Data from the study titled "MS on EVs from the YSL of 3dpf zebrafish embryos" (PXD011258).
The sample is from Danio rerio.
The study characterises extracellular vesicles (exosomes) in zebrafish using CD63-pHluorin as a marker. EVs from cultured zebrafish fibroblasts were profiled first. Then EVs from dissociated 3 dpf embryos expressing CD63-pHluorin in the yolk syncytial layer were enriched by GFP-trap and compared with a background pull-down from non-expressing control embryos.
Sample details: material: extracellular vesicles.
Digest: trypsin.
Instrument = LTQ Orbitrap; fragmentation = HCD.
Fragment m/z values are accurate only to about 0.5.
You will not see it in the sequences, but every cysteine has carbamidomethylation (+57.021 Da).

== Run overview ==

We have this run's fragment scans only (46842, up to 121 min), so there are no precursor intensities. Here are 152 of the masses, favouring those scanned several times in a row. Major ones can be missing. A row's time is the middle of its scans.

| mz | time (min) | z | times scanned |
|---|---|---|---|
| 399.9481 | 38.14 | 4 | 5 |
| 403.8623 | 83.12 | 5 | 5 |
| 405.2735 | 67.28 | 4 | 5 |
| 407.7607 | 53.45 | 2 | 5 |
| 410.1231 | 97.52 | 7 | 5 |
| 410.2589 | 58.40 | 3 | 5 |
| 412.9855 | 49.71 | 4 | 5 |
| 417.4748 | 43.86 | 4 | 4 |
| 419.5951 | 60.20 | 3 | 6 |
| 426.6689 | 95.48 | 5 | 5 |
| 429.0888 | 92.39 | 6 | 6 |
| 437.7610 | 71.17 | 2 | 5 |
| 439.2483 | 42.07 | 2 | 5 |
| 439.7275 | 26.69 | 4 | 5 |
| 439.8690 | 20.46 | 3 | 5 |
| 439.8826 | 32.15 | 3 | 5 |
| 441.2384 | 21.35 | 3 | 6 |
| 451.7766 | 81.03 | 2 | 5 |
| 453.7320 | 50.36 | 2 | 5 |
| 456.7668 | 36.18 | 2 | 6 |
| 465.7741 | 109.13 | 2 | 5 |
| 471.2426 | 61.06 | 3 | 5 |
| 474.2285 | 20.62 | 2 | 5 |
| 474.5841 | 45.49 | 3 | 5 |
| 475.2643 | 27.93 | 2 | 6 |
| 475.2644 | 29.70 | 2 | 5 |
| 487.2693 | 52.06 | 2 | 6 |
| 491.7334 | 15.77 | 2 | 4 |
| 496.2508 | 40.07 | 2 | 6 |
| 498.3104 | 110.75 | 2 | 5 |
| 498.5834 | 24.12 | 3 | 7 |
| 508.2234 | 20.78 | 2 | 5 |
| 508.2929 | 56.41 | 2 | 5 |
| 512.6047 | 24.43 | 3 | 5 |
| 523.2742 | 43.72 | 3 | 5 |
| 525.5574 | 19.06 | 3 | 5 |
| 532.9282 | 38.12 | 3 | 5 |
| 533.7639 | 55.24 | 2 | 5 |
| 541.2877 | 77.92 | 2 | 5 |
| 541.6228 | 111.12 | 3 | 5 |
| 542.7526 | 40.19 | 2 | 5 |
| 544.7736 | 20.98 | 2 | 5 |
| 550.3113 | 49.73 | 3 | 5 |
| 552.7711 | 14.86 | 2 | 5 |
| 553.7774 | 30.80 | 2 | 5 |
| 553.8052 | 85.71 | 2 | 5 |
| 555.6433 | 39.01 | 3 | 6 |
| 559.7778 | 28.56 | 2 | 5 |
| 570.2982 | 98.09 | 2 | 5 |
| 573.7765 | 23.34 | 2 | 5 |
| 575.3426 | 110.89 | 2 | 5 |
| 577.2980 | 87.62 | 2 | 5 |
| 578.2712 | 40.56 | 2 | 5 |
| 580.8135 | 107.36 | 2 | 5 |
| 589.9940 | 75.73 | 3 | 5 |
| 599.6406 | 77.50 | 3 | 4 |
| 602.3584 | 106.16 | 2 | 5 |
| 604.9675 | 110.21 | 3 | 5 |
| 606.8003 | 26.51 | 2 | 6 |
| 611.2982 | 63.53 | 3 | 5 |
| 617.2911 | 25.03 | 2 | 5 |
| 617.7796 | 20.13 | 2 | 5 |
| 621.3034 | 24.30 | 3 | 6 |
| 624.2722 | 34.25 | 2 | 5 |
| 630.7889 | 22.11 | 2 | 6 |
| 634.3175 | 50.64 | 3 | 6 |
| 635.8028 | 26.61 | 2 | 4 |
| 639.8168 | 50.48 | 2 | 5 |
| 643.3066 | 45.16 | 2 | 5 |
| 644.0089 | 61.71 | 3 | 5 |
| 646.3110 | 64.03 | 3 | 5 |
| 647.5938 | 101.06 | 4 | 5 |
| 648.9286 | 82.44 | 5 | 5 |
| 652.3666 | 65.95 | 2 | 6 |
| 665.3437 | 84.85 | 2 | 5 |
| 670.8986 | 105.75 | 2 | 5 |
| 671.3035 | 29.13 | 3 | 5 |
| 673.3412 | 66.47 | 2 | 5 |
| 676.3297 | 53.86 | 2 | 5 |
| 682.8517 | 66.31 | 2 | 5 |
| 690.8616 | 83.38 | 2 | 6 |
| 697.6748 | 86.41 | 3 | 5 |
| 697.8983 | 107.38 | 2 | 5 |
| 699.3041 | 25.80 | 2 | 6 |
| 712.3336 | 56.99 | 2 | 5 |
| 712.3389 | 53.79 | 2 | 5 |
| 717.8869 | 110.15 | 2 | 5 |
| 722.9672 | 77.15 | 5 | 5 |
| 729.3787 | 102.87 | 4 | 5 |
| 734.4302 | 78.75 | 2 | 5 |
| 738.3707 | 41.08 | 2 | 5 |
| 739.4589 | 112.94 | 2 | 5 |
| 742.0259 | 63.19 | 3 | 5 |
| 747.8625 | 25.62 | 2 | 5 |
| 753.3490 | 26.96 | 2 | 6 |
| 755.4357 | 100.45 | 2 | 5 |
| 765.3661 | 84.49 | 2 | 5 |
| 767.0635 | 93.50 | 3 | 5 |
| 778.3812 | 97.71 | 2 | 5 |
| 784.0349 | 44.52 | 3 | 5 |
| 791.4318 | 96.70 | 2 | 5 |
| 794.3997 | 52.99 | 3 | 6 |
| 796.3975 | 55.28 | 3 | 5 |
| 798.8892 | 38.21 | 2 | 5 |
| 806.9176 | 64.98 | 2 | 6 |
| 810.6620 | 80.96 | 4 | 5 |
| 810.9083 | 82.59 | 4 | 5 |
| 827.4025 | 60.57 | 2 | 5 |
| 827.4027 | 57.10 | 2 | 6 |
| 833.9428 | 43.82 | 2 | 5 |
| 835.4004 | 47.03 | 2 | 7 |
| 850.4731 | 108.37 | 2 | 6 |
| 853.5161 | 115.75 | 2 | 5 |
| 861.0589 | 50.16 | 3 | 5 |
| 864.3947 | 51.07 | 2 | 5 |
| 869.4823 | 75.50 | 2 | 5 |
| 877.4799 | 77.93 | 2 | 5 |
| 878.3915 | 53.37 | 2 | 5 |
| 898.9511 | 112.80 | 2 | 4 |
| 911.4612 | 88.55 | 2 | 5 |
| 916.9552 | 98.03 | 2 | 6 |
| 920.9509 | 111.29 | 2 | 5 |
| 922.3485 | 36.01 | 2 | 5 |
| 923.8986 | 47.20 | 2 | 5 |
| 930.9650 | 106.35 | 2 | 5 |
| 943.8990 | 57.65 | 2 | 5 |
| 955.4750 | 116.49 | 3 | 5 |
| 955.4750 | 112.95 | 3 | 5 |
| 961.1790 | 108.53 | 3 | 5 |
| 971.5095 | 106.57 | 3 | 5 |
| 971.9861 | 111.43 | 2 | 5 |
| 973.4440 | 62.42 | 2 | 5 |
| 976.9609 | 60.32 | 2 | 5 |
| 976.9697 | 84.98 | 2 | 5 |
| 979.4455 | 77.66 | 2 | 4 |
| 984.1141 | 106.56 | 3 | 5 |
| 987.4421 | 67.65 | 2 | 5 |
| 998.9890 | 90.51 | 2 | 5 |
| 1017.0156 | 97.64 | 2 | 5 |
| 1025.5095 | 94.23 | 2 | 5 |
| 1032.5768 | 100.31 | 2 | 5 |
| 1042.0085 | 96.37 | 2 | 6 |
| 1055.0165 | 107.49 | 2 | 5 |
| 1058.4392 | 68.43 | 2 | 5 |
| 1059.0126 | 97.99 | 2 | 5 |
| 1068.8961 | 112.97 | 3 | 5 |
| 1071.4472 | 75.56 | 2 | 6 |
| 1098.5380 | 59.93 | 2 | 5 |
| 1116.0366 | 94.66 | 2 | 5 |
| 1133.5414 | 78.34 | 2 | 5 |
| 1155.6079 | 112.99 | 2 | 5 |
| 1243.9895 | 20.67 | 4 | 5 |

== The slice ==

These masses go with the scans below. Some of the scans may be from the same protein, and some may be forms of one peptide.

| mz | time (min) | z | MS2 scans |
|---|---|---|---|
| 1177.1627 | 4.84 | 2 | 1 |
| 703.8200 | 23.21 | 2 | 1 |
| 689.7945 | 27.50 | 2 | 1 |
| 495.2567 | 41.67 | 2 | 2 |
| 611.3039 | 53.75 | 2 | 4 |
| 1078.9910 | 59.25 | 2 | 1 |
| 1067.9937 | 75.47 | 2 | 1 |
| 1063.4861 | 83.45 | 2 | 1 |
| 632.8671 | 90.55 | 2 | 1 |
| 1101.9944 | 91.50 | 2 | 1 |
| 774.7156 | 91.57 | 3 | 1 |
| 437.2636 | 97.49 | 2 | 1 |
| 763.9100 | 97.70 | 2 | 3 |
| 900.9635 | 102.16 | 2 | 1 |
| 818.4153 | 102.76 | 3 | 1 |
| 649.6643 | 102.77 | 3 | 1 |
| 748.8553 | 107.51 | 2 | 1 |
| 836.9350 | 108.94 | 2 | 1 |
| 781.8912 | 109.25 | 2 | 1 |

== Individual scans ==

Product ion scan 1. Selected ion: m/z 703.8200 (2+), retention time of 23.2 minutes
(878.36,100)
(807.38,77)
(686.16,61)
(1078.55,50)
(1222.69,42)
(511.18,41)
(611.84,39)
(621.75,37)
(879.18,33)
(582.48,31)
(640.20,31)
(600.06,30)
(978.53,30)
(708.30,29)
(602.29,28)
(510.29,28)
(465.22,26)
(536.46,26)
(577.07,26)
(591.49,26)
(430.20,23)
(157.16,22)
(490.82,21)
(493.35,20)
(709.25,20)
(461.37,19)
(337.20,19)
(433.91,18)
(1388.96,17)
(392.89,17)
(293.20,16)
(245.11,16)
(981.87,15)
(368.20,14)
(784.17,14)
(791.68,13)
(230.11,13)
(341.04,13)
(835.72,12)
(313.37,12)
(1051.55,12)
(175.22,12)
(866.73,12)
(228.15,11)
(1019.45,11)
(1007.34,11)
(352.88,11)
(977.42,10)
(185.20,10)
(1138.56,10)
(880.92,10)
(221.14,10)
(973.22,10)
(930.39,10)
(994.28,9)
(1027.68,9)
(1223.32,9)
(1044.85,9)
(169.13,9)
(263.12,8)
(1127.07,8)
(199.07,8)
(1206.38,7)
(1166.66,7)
Fragment matches: y1+ (175.22); y6+ (708.30); y7+ (807.38); y8+ (878.36); y9+ (977.42); y10+ (1078.55); y12+ (1222.69); y12++ (611.84); b2+ (185.20); b5+ (430.20); b6-H2O+ (511.18); a2+ or y1-H2O+ (157.16); y8+ isotope (879.18)
Best hit: SPGSTVAVNCGSDR [99%]
Protein: Zona pellucida sperm-binding protein 3 (LOC100536860, A0A286Y9R5)

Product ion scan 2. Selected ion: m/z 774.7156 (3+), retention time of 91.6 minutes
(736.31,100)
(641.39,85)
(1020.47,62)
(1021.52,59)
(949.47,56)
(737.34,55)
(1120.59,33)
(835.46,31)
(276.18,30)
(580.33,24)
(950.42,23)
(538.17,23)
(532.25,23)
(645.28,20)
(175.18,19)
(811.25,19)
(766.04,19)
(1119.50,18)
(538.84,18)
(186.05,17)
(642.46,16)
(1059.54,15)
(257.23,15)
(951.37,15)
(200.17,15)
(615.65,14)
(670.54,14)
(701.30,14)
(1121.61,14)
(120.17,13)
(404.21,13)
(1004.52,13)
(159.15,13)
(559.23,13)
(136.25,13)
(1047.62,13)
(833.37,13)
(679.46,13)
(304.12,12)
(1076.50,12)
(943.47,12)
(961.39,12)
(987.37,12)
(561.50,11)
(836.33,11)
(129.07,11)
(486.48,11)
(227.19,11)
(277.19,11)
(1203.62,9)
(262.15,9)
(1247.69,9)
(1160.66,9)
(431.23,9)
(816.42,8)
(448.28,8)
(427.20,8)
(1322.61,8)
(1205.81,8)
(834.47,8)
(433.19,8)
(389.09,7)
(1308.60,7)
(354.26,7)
Fragment matches: y1+ (175.18); y2+ (304.12); y3+ (433.19); y4+ (580.33); y5+ (679.46); y6+ (736.31); y7+ (835.46); y8+ (949.47); y9+ (1020.47); y10+ (1119.50); y11+ (1247.69); y15++ (811.25); b2+ (276.18); b3+ (404.21); b4+ (532.25); b5+ (645.28); b7+ (833.37); b9+ (1004.52); b10++ (538.17); b11+ (1203.62); b7-NH3+ (816.42); b9-NH3+ (987.37); imm(F) (120.17); y6+ isotope (737.34); b7+ isotope (834.47); y7+ isotope (836.33); y8+ isotope (950.42)
Best hit: FQQQLGMGNAQVANVGVFEER [99%]
Protein: Uncharacterized protein LOC327541 (fi16e01, F1Q9S3)

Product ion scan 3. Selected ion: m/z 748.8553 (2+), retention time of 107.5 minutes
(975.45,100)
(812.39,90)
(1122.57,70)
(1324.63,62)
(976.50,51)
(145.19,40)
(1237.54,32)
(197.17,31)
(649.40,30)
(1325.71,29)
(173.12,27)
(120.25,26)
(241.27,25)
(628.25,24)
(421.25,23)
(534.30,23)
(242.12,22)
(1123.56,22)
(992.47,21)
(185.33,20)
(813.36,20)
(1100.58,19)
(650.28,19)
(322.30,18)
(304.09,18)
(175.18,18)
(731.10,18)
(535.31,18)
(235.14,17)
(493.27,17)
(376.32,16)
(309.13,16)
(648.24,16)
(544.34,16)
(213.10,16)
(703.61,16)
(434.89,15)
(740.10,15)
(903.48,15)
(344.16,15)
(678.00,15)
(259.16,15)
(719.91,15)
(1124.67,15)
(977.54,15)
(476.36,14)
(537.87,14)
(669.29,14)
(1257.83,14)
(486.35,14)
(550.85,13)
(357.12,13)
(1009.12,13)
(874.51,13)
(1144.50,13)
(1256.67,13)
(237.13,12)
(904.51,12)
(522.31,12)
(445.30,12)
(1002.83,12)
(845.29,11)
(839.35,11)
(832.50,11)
Fragment matches: y1+ (175.18); y2+ (322.30); y3+ (421.25); y4+ (534.30); y5+ (649.40); y6+ (812.39); y7+ (975.45); y8+ (1122.57); y9+ (1237.54); y10+ (1324.63); b2+ (173.12); b5+ (522.31); y2-H2O+ (304.09); b4-H2O+ (357.12); a2+ (145.19); prec-H2O++ (740.10); y6+ isotope (813.36); y7+ isotope (976.50); y8+ isotope (1123.56); y10+ isotope (1325.71)
Best hit: ATSDFYYDIVFR [99%]
Protein: Selenoprotein N (selenon, Q3Y4E2)

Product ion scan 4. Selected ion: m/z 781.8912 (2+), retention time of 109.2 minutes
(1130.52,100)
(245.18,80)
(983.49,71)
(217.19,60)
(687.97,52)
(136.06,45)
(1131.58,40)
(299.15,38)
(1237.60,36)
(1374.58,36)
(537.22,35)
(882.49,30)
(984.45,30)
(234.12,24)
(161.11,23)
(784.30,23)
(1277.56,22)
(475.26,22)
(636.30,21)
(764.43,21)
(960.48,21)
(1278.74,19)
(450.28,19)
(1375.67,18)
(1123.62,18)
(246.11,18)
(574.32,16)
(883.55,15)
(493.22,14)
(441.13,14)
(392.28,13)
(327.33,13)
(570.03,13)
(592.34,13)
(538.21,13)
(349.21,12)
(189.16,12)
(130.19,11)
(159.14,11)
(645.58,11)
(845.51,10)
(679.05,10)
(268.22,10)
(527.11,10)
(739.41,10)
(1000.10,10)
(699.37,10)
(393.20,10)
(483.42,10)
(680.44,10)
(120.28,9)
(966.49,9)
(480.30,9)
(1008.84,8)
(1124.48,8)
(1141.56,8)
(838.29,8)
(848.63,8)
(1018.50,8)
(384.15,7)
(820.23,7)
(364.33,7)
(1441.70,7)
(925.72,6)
Fragment matches: y2+ (234.12); y3+ (349.21); y4+ (450.28); y5+ (537.22); y6+ (636.30); y7++ (392.28); y8+ (882.49); y9+ (983.49); y10+ (1130.52); y11+ (1277.56); y12+ (1374.58); y12++ (687.97); b2+ (189.16); y9-NH3+ (966.49); y9-H2O++ (483.42); b3-H2O+ (268.22); a2+ (161.11); y5+ isotope (538.21); y8+ isotope (883.55); y9+ isotope (984.45); y10+ isotope (1131.58); y11+ isotope (1278.74); y12+ isotope (1375.67)
Best hit: TSPFFTVFVSTDSK [99%]
Protein: Endothelin-converting enzyme 1 (ece1, A0A8M1NC81)

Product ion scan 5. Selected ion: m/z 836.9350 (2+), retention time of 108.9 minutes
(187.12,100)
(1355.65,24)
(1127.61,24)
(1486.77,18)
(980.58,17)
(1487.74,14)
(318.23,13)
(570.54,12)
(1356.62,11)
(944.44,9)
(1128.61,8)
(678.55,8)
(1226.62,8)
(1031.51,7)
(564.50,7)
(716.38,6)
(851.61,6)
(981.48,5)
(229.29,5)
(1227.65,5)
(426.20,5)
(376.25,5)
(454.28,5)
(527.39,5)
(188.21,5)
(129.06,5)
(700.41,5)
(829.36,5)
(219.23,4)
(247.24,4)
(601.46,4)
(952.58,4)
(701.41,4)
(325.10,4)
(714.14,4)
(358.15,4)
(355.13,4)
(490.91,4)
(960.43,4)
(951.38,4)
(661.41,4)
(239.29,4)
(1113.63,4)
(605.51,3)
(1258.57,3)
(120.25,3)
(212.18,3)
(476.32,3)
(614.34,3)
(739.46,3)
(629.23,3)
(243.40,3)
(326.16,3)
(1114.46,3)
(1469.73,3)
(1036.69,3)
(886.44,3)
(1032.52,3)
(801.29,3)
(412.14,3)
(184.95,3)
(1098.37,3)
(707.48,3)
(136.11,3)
Fragment matches: y2+ (187.12); y3+ (318.23); b3+ (355.13); b4+ (412.14); b5+ (527.39); b8+ (851.61); b9+ (980.58); b10+ (1127.61); b11+ (1226.62); b12+ (1355.65); b13+ (1486.77); y9-H2O+ (1031.51); b13-NH3+ (1469.73); a9+ (952.58); imm(F) (120.25); b9+ isotope (981.48); b10+ isotope (1128.61); b11+ isotope (1227.65); b12+ isotope (1356.62); b13+ isotope (1487.74)
Best hit: KLIGDPNLEFVEMPA [99%]
Protein: GTP-binding nuclear protein Ran (ran, P79735)

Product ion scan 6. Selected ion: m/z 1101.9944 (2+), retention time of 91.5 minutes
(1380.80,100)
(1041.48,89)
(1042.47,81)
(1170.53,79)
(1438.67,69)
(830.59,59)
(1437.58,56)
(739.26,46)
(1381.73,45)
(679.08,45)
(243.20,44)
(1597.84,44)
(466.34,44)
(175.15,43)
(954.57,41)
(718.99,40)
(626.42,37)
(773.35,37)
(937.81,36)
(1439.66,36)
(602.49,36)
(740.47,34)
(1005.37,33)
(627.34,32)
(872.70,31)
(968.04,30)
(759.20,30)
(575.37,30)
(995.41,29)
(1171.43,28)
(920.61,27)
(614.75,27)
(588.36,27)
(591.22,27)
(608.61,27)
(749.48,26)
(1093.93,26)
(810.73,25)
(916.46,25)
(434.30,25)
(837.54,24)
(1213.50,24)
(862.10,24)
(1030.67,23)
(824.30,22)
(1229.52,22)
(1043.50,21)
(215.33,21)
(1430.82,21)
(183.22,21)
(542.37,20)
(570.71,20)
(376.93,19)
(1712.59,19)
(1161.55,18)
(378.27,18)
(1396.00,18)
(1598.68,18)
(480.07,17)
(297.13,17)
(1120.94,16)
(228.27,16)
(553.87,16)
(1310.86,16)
Fragment matches: y1+ (175.15); y3+ (466.34); y4+ (626.42); y5+ (739.26); y7+ (954.57); y8+ (1041.48); y9+ (1170.53); y11+ (1380.80); y12+ (1437.58); y13+ (1597.84); y14+ (1712.59); b2+ (243.20); b8+ (920.61); b5-H2O+ (588.36); a2+ (215.33); prec-NH3++ (1093.93); y9+ isotope (1171.43); y11+ isotope (1381.73); y13+ isotope (1598.68)
Best hit: ELFTDCGPLESSQLCQYR [99%]
Protein: Chloride channel protein (clcn3, A0A8M9Q887)

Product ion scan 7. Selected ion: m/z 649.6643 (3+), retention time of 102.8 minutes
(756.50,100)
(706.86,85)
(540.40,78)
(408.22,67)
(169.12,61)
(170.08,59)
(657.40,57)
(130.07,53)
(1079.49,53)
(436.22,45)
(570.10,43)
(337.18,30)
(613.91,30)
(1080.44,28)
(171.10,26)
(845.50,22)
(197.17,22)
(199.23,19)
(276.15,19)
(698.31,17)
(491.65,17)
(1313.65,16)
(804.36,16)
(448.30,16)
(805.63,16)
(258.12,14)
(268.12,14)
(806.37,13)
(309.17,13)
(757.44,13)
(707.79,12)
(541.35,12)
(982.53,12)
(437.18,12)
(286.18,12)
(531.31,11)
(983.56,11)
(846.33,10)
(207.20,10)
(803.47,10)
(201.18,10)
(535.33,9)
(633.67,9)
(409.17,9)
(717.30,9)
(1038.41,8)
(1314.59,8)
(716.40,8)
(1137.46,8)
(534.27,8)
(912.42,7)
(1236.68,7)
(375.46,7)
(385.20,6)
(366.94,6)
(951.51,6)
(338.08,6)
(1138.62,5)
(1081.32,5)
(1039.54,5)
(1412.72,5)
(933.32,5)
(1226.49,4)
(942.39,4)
Fragment matches: y2+ (276.15); y4+ (448.30); y6+ (698.31); y7+ (845.50); y8+ (982.53); y9+ (1079.49); y9++ (540.40); y10+ (1226.49); y10++ (613.91); y11+ (1313.65); y11++ (657.40); y12+ (1412.72); y12++ (706.86); y13++ (756.50); y14++ (806.37); y15+++ (570.10); b2+ (169.12); b4+ (337.18); b5+ (436.22); b6+ (535.33); b6++ (268.12); y1-NH3+ (130.07); y2-H2O+ (258.12); y9-H2O++ (531.31); a4+ (309.17); a5+ (408.22); b5+ isotope (437.18); y7+ isotope (846.33); y9+ isotope (1080.44); y11+ isotope (1314.59)
Best hit: (pyro)-QGAPVVVSFPHFHLGDEK [99%]
Protein: Lysosome membrane protein 2 isoform X1 (scarb2b, A0A2R8Q7M1)

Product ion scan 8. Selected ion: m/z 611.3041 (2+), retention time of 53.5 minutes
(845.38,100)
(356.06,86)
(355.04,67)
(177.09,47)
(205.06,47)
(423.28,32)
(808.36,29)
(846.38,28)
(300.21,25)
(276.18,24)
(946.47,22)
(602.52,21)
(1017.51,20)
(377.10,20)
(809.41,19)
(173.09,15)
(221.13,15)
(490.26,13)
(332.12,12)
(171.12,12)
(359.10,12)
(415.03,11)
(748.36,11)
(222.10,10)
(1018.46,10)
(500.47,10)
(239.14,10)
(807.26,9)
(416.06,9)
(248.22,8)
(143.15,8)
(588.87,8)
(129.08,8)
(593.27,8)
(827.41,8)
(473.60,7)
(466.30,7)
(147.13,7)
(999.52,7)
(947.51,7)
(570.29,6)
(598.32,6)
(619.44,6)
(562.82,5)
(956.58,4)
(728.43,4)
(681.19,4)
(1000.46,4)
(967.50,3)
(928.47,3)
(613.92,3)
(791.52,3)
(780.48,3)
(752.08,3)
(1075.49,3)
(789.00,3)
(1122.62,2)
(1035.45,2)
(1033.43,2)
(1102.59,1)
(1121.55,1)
Fragment matches: y1+ (147.13); y4+ (490.26); y5+ (619.44); y6+ (748.36); y7+ (845.38); y7++ (423.28); y8+ (946.47); y9+ (1017.51); b2+ (205.06); b3+ (276.18); b10+ (1075.49); y1-H2O+ (129.08); y8-H2O+ (928.47); y9-H2O+ (999.52); y9-H2O++ (500.47); b4-H2O+ (359.10); a2+ (177.09); y2+ or a3+ (248.22); y3+ or b4+ (377.10); prec-H2O++ (602.52); y7+ isotope (846.38); y8+ isotope (947.51); y9+ isotope (1018.46)
Best hit: GFATPEEIETK [99%]
Protein: Solute carrier family 43 member 1a (slc43a1a, F2Z4V7)

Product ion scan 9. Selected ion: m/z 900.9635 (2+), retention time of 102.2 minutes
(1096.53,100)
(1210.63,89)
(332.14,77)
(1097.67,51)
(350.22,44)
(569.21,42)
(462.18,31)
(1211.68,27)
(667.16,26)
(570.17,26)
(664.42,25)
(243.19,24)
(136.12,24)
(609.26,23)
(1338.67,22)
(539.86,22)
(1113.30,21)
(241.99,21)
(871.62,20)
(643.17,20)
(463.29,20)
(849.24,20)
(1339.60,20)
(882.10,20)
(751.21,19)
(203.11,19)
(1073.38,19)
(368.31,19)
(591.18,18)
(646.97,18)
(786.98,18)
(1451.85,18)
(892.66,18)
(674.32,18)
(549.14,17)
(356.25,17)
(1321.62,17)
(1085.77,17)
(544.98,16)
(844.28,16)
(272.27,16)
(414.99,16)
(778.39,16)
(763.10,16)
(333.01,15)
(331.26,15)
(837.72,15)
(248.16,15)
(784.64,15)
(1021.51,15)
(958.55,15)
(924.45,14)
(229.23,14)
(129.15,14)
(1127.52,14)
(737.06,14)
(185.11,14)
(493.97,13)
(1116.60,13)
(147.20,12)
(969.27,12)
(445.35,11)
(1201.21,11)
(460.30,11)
Fragment matches: y1+ (147.20); y2+ (248.16); y4+ (462.18); y5+ (609.26); y9+ (1096.53); y10+ (1210.63); y11+ (1338.67); y12+ (1451.85); b2+ (203.11); b3+ (350.22); b4+ (463.29); b5+ (591.18); y1-H2O+ (129.15); b2-H2O+ (185.11); b3-H2O+ (332.14); b11-H2O+ or y11-NH3+ (1321.62); imm(Y) (136.12); y9+ isotope (1097.67); y10+ isotope (1211.68)
Best hit: TTFLQNPQYVFDVTK [99%]
Protein: Calpain-5a (capn5a, A0JMG3)

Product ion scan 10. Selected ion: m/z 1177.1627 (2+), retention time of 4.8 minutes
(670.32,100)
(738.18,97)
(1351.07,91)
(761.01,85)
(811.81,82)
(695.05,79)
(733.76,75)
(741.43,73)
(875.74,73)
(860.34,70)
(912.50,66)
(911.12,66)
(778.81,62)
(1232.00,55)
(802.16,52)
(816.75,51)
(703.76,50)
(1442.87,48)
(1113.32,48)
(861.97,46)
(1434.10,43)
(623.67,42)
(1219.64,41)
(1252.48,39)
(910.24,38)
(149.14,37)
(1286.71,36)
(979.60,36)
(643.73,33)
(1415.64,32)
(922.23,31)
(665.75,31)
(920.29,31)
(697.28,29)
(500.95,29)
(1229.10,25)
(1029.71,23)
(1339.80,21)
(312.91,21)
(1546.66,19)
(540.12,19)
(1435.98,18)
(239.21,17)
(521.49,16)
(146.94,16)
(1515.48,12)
Fragment matches: no ion series assigned
Best hit: none found

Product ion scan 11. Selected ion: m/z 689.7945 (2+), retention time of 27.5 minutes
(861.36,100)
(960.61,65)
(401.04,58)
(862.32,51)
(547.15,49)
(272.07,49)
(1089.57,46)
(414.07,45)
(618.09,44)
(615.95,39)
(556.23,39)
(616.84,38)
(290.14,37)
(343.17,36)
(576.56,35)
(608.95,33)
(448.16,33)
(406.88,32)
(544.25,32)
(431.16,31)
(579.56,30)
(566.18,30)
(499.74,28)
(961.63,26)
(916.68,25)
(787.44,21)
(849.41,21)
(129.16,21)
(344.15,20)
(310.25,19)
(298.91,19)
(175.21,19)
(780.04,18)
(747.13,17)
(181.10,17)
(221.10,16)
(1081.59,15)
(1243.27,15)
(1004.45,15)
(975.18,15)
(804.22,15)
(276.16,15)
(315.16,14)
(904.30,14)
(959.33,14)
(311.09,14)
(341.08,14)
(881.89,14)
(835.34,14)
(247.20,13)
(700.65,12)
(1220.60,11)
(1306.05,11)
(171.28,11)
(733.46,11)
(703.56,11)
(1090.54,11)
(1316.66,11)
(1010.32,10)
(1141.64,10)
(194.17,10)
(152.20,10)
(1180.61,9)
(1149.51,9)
Fragment matches: y2+ (276.16); y4+ (448.16); y5+ (547.15); y6+ (618.09); y8+ (861.36); y9+ (960.61); y10+ (1089.57); b2+ (290.14); y1-H2O+ (129.16); y3-H2O+ (315.16); b2-H2O+ (272.07); b3-H2O+ (401.04); y8++ or y4-NH3+ (431.16); y8+ isotope (862.32); y9+ isotope (961.63); y10+ isotope (1090.54)
Best hit: ECEVDQAVDGEK [99%]
Protein: Solute carrier family 43 member 1a (slc43a1a, F2Z4V7)

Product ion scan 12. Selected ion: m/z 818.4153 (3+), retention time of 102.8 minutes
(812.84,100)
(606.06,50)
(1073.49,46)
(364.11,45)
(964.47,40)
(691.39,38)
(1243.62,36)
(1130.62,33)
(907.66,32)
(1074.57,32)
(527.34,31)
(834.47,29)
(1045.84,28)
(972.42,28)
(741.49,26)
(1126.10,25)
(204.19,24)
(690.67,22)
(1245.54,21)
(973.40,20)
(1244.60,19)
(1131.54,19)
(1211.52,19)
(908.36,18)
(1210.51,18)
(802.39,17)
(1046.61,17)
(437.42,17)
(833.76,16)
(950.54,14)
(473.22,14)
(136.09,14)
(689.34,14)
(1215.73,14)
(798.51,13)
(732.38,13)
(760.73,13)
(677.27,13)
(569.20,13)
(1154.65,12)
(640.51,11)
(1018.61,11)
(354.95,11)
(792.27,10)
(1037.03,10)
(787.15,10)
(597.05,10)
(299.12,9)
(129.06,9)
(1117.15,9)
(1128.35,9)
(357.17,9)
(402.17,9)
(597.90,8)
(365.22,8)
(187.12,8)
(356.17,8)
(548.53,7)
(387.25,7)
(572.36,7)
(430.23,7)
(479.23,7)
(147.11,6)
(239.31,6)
Fragment matches: no ion series assigned
Best hit: not identified

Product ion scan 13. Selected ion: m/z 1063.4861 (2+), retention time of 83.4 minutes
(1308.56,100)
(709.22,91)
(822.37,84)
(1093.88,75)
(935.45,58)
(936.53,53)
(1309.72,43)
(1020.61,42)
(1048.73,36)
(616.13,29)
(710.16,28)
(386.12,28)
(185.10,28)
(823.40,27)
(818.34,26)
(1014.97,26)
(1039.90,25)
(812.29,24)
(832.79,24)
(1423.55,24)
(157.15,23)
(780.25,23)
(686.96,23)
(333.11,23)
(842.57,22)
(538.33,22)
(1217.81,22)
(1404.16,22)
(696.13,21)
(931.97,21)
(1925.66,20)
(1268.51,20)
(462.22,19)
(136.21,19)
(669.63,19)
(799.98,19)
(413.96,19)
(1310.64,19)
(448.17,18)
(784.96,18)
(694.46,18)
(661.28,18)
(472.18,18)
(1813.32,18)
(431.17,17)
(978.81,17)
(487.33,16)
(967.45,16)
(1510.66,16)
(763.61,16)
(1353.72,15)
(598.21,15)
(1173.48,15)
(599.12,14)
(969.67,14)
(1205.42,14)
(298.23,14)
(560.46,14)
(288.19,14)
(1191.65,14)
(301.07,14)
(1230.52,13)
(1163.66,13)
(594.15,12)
Fragment matches: y3+ (333.11); y4+ (462.22); y6+ (709.22); y7+ (822.37); y8+ (935.45); y9+ (1048.73); y11+ (1308.56); y12+ (1423.55); y13+ (1510.66); b2+ (185.10); b5+ (472.18); b7+ (616.13); b9+ (818.34); b7-H2O+ (598.21); b12-H2O+ (1173.48); a2+ (157.15); y6+ isotope (710.16); y7+ isotope (823.40); y11+ isotope (1309.72)
Best hit: ALDGDGSSDPYIIISCEGEK [99%]
Protein: Calpain-5a (capn5a, A0JMG3)

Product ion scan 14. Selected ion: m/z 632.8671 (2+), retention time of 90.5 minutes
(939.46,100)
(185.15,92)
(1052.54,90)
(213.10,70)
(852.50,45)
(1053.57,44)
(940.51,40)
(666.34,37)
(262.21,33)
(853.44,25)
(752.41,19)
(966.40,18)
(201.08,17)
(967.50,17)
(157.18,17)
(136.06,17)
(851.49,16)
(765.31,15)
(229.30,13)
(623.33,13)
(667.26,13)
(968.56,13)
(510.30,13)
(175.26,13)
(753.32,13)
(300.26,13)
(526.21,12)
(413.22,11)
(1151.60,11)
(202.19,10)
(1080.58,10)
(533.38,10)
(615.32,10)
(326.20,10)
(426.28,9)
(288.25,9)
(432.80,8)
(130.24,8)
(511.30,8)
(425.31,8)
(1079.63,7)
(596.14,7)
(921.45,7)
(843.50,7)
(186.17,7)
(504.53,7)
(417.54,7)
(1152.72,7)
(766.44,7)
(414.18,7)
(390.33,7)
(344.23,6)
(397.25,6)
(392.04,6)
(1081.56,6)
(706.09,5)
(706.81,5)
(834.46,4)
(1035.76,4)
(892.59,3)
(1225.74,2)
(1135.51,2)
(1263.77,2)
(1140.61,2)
Fragment matches: y1+ (175.26); y2+ (288.25); y5+ (666.34); y6+ (765.31); y7+ (852.50); y8+ (939.46); y9+ (1052.54); y10+ (1151.60); b2+ (213.10); b3+ (326.20); b4+ (413.22); y1-H2O+ (157.18); y7-H2O+ (834.46); y8-H2O+ (921.45); a2+ (185.15); imm(Y) (136.06); y5+ isotope (667.26); y6+ isotope (766.44); y7+ isotope (853.44); y8+ isotope (940.51); y9+ isotope (1053.57); y10+ isotope (1152.72)
Best hit: LVISSVSQYLR [99%]
Protein: Kelch-like protein 31 (klhl43, A0AC58I1C1)

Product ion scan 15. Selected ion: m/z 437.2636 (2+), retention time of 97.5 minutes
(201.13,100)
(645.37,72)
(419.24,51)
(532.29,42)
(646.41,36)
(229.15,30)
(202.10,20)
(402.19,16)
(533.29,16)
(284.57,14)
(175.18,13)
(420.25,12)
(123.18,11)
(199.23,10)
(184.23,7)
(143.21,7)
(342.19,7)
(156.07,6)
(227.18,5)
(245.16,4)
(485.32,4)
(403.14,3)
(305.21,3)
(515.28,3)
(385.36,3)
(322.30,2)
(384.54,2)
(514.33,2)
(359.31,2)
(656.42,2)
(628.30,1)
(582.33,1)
Fragment matches: y1+ (175.18); y2+ (322.30); y3+ (419.24); y4+ (532.29); y5+ (645.37); b2+ (229.15); b3+ (342.19); y2-NH3+ (305.21); y3-NH3+ (402.19); y4-H2O+ (514.33); y4-NH3+ (515.28); a2+ (201.13); y3-NH3+ isotope (403.14); y3+ isotope (420.25); y4+ isotope (533.29); y5+ isotope (646.41)
Best hit: DIILPFR [85%]
Protein: AP-2 complex subunit mu-B (ap2m1b, Q7ZW98) (or a close relative)

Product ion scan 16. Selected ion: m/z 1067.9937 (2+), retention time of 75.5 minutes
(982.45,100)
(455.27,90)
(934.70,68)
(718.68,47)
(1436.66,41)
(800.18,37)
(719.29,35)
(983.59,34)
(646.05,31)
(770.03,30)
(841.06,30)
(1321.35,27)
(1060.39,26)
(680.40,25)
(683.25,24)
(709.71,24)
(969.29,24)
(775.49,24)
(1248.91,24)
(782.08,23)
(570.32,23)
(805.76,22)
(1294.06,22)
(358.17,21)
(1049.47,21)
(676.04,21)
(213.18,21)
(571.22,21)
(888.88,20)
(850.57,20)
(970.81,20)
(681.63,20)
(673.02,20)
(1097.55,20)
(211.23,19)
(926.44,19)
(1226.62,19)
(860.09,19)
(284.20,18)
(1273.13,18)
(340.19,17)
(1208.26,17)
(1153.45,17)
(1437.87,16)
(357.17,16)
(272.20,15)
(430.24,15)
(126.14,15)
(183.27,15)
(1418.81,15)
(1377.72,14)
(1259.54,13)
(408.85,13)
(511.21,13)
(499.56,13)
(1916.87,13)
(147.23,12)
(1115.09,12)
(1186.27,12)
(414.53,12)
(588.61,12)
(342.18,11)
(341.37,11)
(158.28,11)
Fragment matches: y1+ (147.23); y2+ (284.20); y4+ (511.21); y6+ (683.25); y9+ (982.45); y10+ (1097.55); y11+ (1226.62); y13+ (1436.66); y13++ (718.68); y15++ (841.06); b2+ (213.18); b3+ (342.18); b4+ (455.27); b10+ (1153.45); y9+ isotope (983.59)
Best hit: (pyro)-QTEIEDPLEDPTTGDQVHK [99%]
Protein: V-type proton ATPase subunit a (atp6v0a1b, A0A8M3AYX3)

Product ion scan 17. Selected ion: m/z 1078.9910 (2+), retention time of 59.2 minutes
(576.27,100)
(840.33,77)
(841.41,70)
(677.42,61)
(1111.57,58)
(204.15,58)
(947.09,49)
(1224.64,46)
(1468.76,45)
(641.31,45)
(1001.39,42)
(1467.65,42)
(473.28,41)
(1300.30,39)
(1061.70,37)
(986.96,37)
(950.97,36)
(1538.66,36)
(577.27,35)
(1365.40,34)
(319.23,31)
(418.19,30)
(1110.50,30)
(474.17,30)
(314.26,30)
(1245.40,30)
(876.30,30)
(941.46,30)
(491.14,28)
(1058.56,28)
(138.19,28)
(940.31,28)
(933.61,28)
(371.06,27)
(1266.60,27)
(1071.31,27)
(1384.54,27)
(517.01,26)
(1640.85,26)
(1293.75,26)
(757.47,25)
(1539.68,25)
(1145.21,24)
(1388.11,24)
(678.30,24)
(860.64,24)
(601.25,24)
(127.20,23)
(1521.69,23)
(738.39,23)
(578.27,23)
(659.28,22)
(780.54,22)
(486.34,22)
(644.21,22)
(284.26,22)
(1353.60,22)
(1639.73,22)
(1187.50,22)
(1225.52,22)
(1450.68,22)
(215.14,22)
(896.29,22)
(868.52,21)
Fragment matches: y2+ (204.15); y3+ (319.23); y4+ (418.19); y6+ (576.27); y7+ (677.42); y8+ (840.33); y11+ (1110.50); y12+ (1224.64); y14+ (1467.65); y15+ (1538.66); y16+ (1639.73); b3+ (284.26); b4+ (371.06); y7-H2O+ (659.28); y14-NH3+ (1450.68); y15-NH3+ (1521.69); b6-H2O+ (601.25); a2+ (127.20); y6+ isotope (577.27); y7+ isotope (678.30); y12+ isotope (1225.52); y14+ isotope (1468.76); y15+ isotope (1539.68); y16+ isotope (1640.85)
Best hit: GPESFTADQNGNVYTGTVDGK [99%]
Protein: Uncharacterized protein LOC570908 (zgc:194209, B3DIS2)

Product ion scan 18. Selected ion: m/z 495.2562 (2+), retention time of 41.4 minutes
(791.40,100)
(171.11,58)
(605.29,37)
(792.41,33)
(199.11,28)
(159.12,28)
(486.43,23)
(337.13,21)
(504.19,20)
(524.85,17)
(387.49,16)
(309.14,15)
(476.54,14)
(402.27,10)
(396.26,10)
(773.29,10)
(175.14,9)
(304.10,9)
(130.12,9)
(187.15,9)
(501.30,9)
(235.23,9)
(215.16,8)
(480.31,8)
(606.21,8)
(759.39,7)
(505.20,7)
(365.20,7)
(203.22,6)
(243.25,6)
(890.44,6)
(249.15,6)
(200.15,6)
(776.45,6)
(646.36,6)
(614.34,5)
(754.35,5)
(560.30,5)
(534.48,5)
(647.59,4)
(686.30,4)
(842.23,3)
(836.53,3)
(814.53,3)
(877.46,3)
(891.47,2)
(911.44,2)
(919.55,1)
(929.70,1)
Fragment matches: y1+ (175.14); y2+ (304.10); y4+ (504.19); y5+ (605.29); y6+ (791.40); y6++ (396.26); y7+ (890.44); b2+ (199.11); b6+ (686.30); y6-H2O+ (773.29); a2+ (171.11); prec-H2O++ (486.43); imm(W) (159.12); y4+ isotope (505.20); y5+ isotope (606.21); y6+ isotope (792.41); y7+ isotope (891.47)
Best hit: VVWTAEER [99%]
Protein: Hemoglobin beta embryonic-3 (hbbe3, Q5BLF6) (or a close relative)

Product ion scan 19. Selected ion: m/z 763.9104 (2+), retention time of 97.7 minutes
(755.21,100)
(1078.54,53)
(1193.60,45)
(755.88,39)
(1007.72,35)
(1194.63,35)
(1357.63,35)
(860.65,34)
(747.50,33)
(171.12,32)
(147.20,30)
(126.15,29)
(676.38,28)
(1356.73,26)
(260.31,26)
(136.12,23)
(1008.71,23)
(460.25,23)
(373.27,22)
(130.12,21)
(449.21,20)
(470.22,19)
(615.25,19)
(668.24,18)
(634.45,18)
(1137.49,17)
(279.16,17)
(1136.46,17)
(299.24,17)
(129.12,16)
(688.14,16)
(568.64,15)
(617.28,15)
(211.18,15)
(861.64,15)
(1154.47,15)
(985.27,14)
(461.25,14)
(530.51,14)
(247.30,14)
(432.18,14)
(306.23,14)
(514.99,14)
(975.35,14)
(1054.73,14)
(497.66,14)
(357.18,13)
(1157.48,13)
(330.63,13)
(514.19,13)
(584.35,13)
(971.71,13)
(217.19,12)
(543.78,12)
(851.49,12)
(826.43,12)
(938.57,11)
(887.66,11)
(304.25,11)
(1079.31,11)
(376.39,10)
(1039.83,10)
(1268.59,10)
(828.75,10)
Fragment matches: no ion series assigned
Best hit: unassigned

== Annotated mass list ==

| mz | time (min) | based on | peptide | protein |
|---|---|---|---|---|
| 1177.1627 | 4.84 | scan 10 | no label | - |
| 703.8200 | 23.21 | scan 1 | SPGSTVAVNCGSDR | Zona pellucida sperm-binding protein 3 (A0A286Y9R5) |
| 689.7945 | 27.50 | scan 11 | ECEVDQAVDGEK | slc43a1a |
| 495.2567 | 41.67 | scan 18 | VVWTAEER | hbbe3 (or a close relative) |
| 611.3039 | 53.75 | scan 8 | GFATPEEIETK | slc43a1a |
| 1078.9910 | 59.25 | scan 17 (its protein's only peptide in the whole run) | GPESFTADQNGNVYTGTVDGK | Uncharacterized protein LOC570908 (B3DIS2) (rests on one peptide) |
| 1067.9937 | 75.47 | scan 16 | (pyro)-QTEIEDPLEDPTTGDQVHK | atp6v0a1b |
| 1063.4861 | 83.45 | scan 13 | ALDGDGSSDPYIIISCEGEK | capn5a |
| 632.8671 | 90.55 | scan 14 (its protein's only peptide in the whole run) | LVISSVSQYLR | klhl43 (rests on one peptide) |
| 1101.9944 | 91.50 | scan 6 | ELFTDCGPLESSQLCQYR | clcn3 |
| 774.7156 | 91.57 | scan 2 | FQQQLGMGNAQVANVGVFEER | fi16e01 |
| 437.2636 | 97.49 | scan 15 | DIILPFR | ap2m1b (or a close relative) |
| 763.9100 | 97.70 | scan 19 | no label | - |
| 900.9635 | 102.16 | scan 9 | TTFLQNPQYVFDVTK | capn5a |
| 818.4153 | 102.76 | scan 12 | no label | - |
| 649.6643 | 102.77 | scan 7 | (pyro)-QGAPVVVSFPHFHLGDEK | scarb2b |
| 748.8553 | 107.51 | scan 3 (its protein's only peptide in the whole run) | ATSDFYYDIVFR | selenon (rests on one peptide) |
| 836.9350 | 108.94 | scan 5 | KLIGDPNLEFVEMPA | ran |
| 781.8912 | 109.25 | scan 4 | TSPFFTVFVSTDSK | ece1 |

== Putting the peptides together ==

- Scans 8 and 11: 2 peptides of Solute carrier family 43 member 1a (slc43a1a, F2Z4V7). These scans cover residues 223-233 and 357-368 of its 536 residues.
- Scans 9 and 13: 2 peptides of Calpain-5a (capn5a, A0JMG3). These scans cover residues 382-396 and 528-547 of its 639 residues.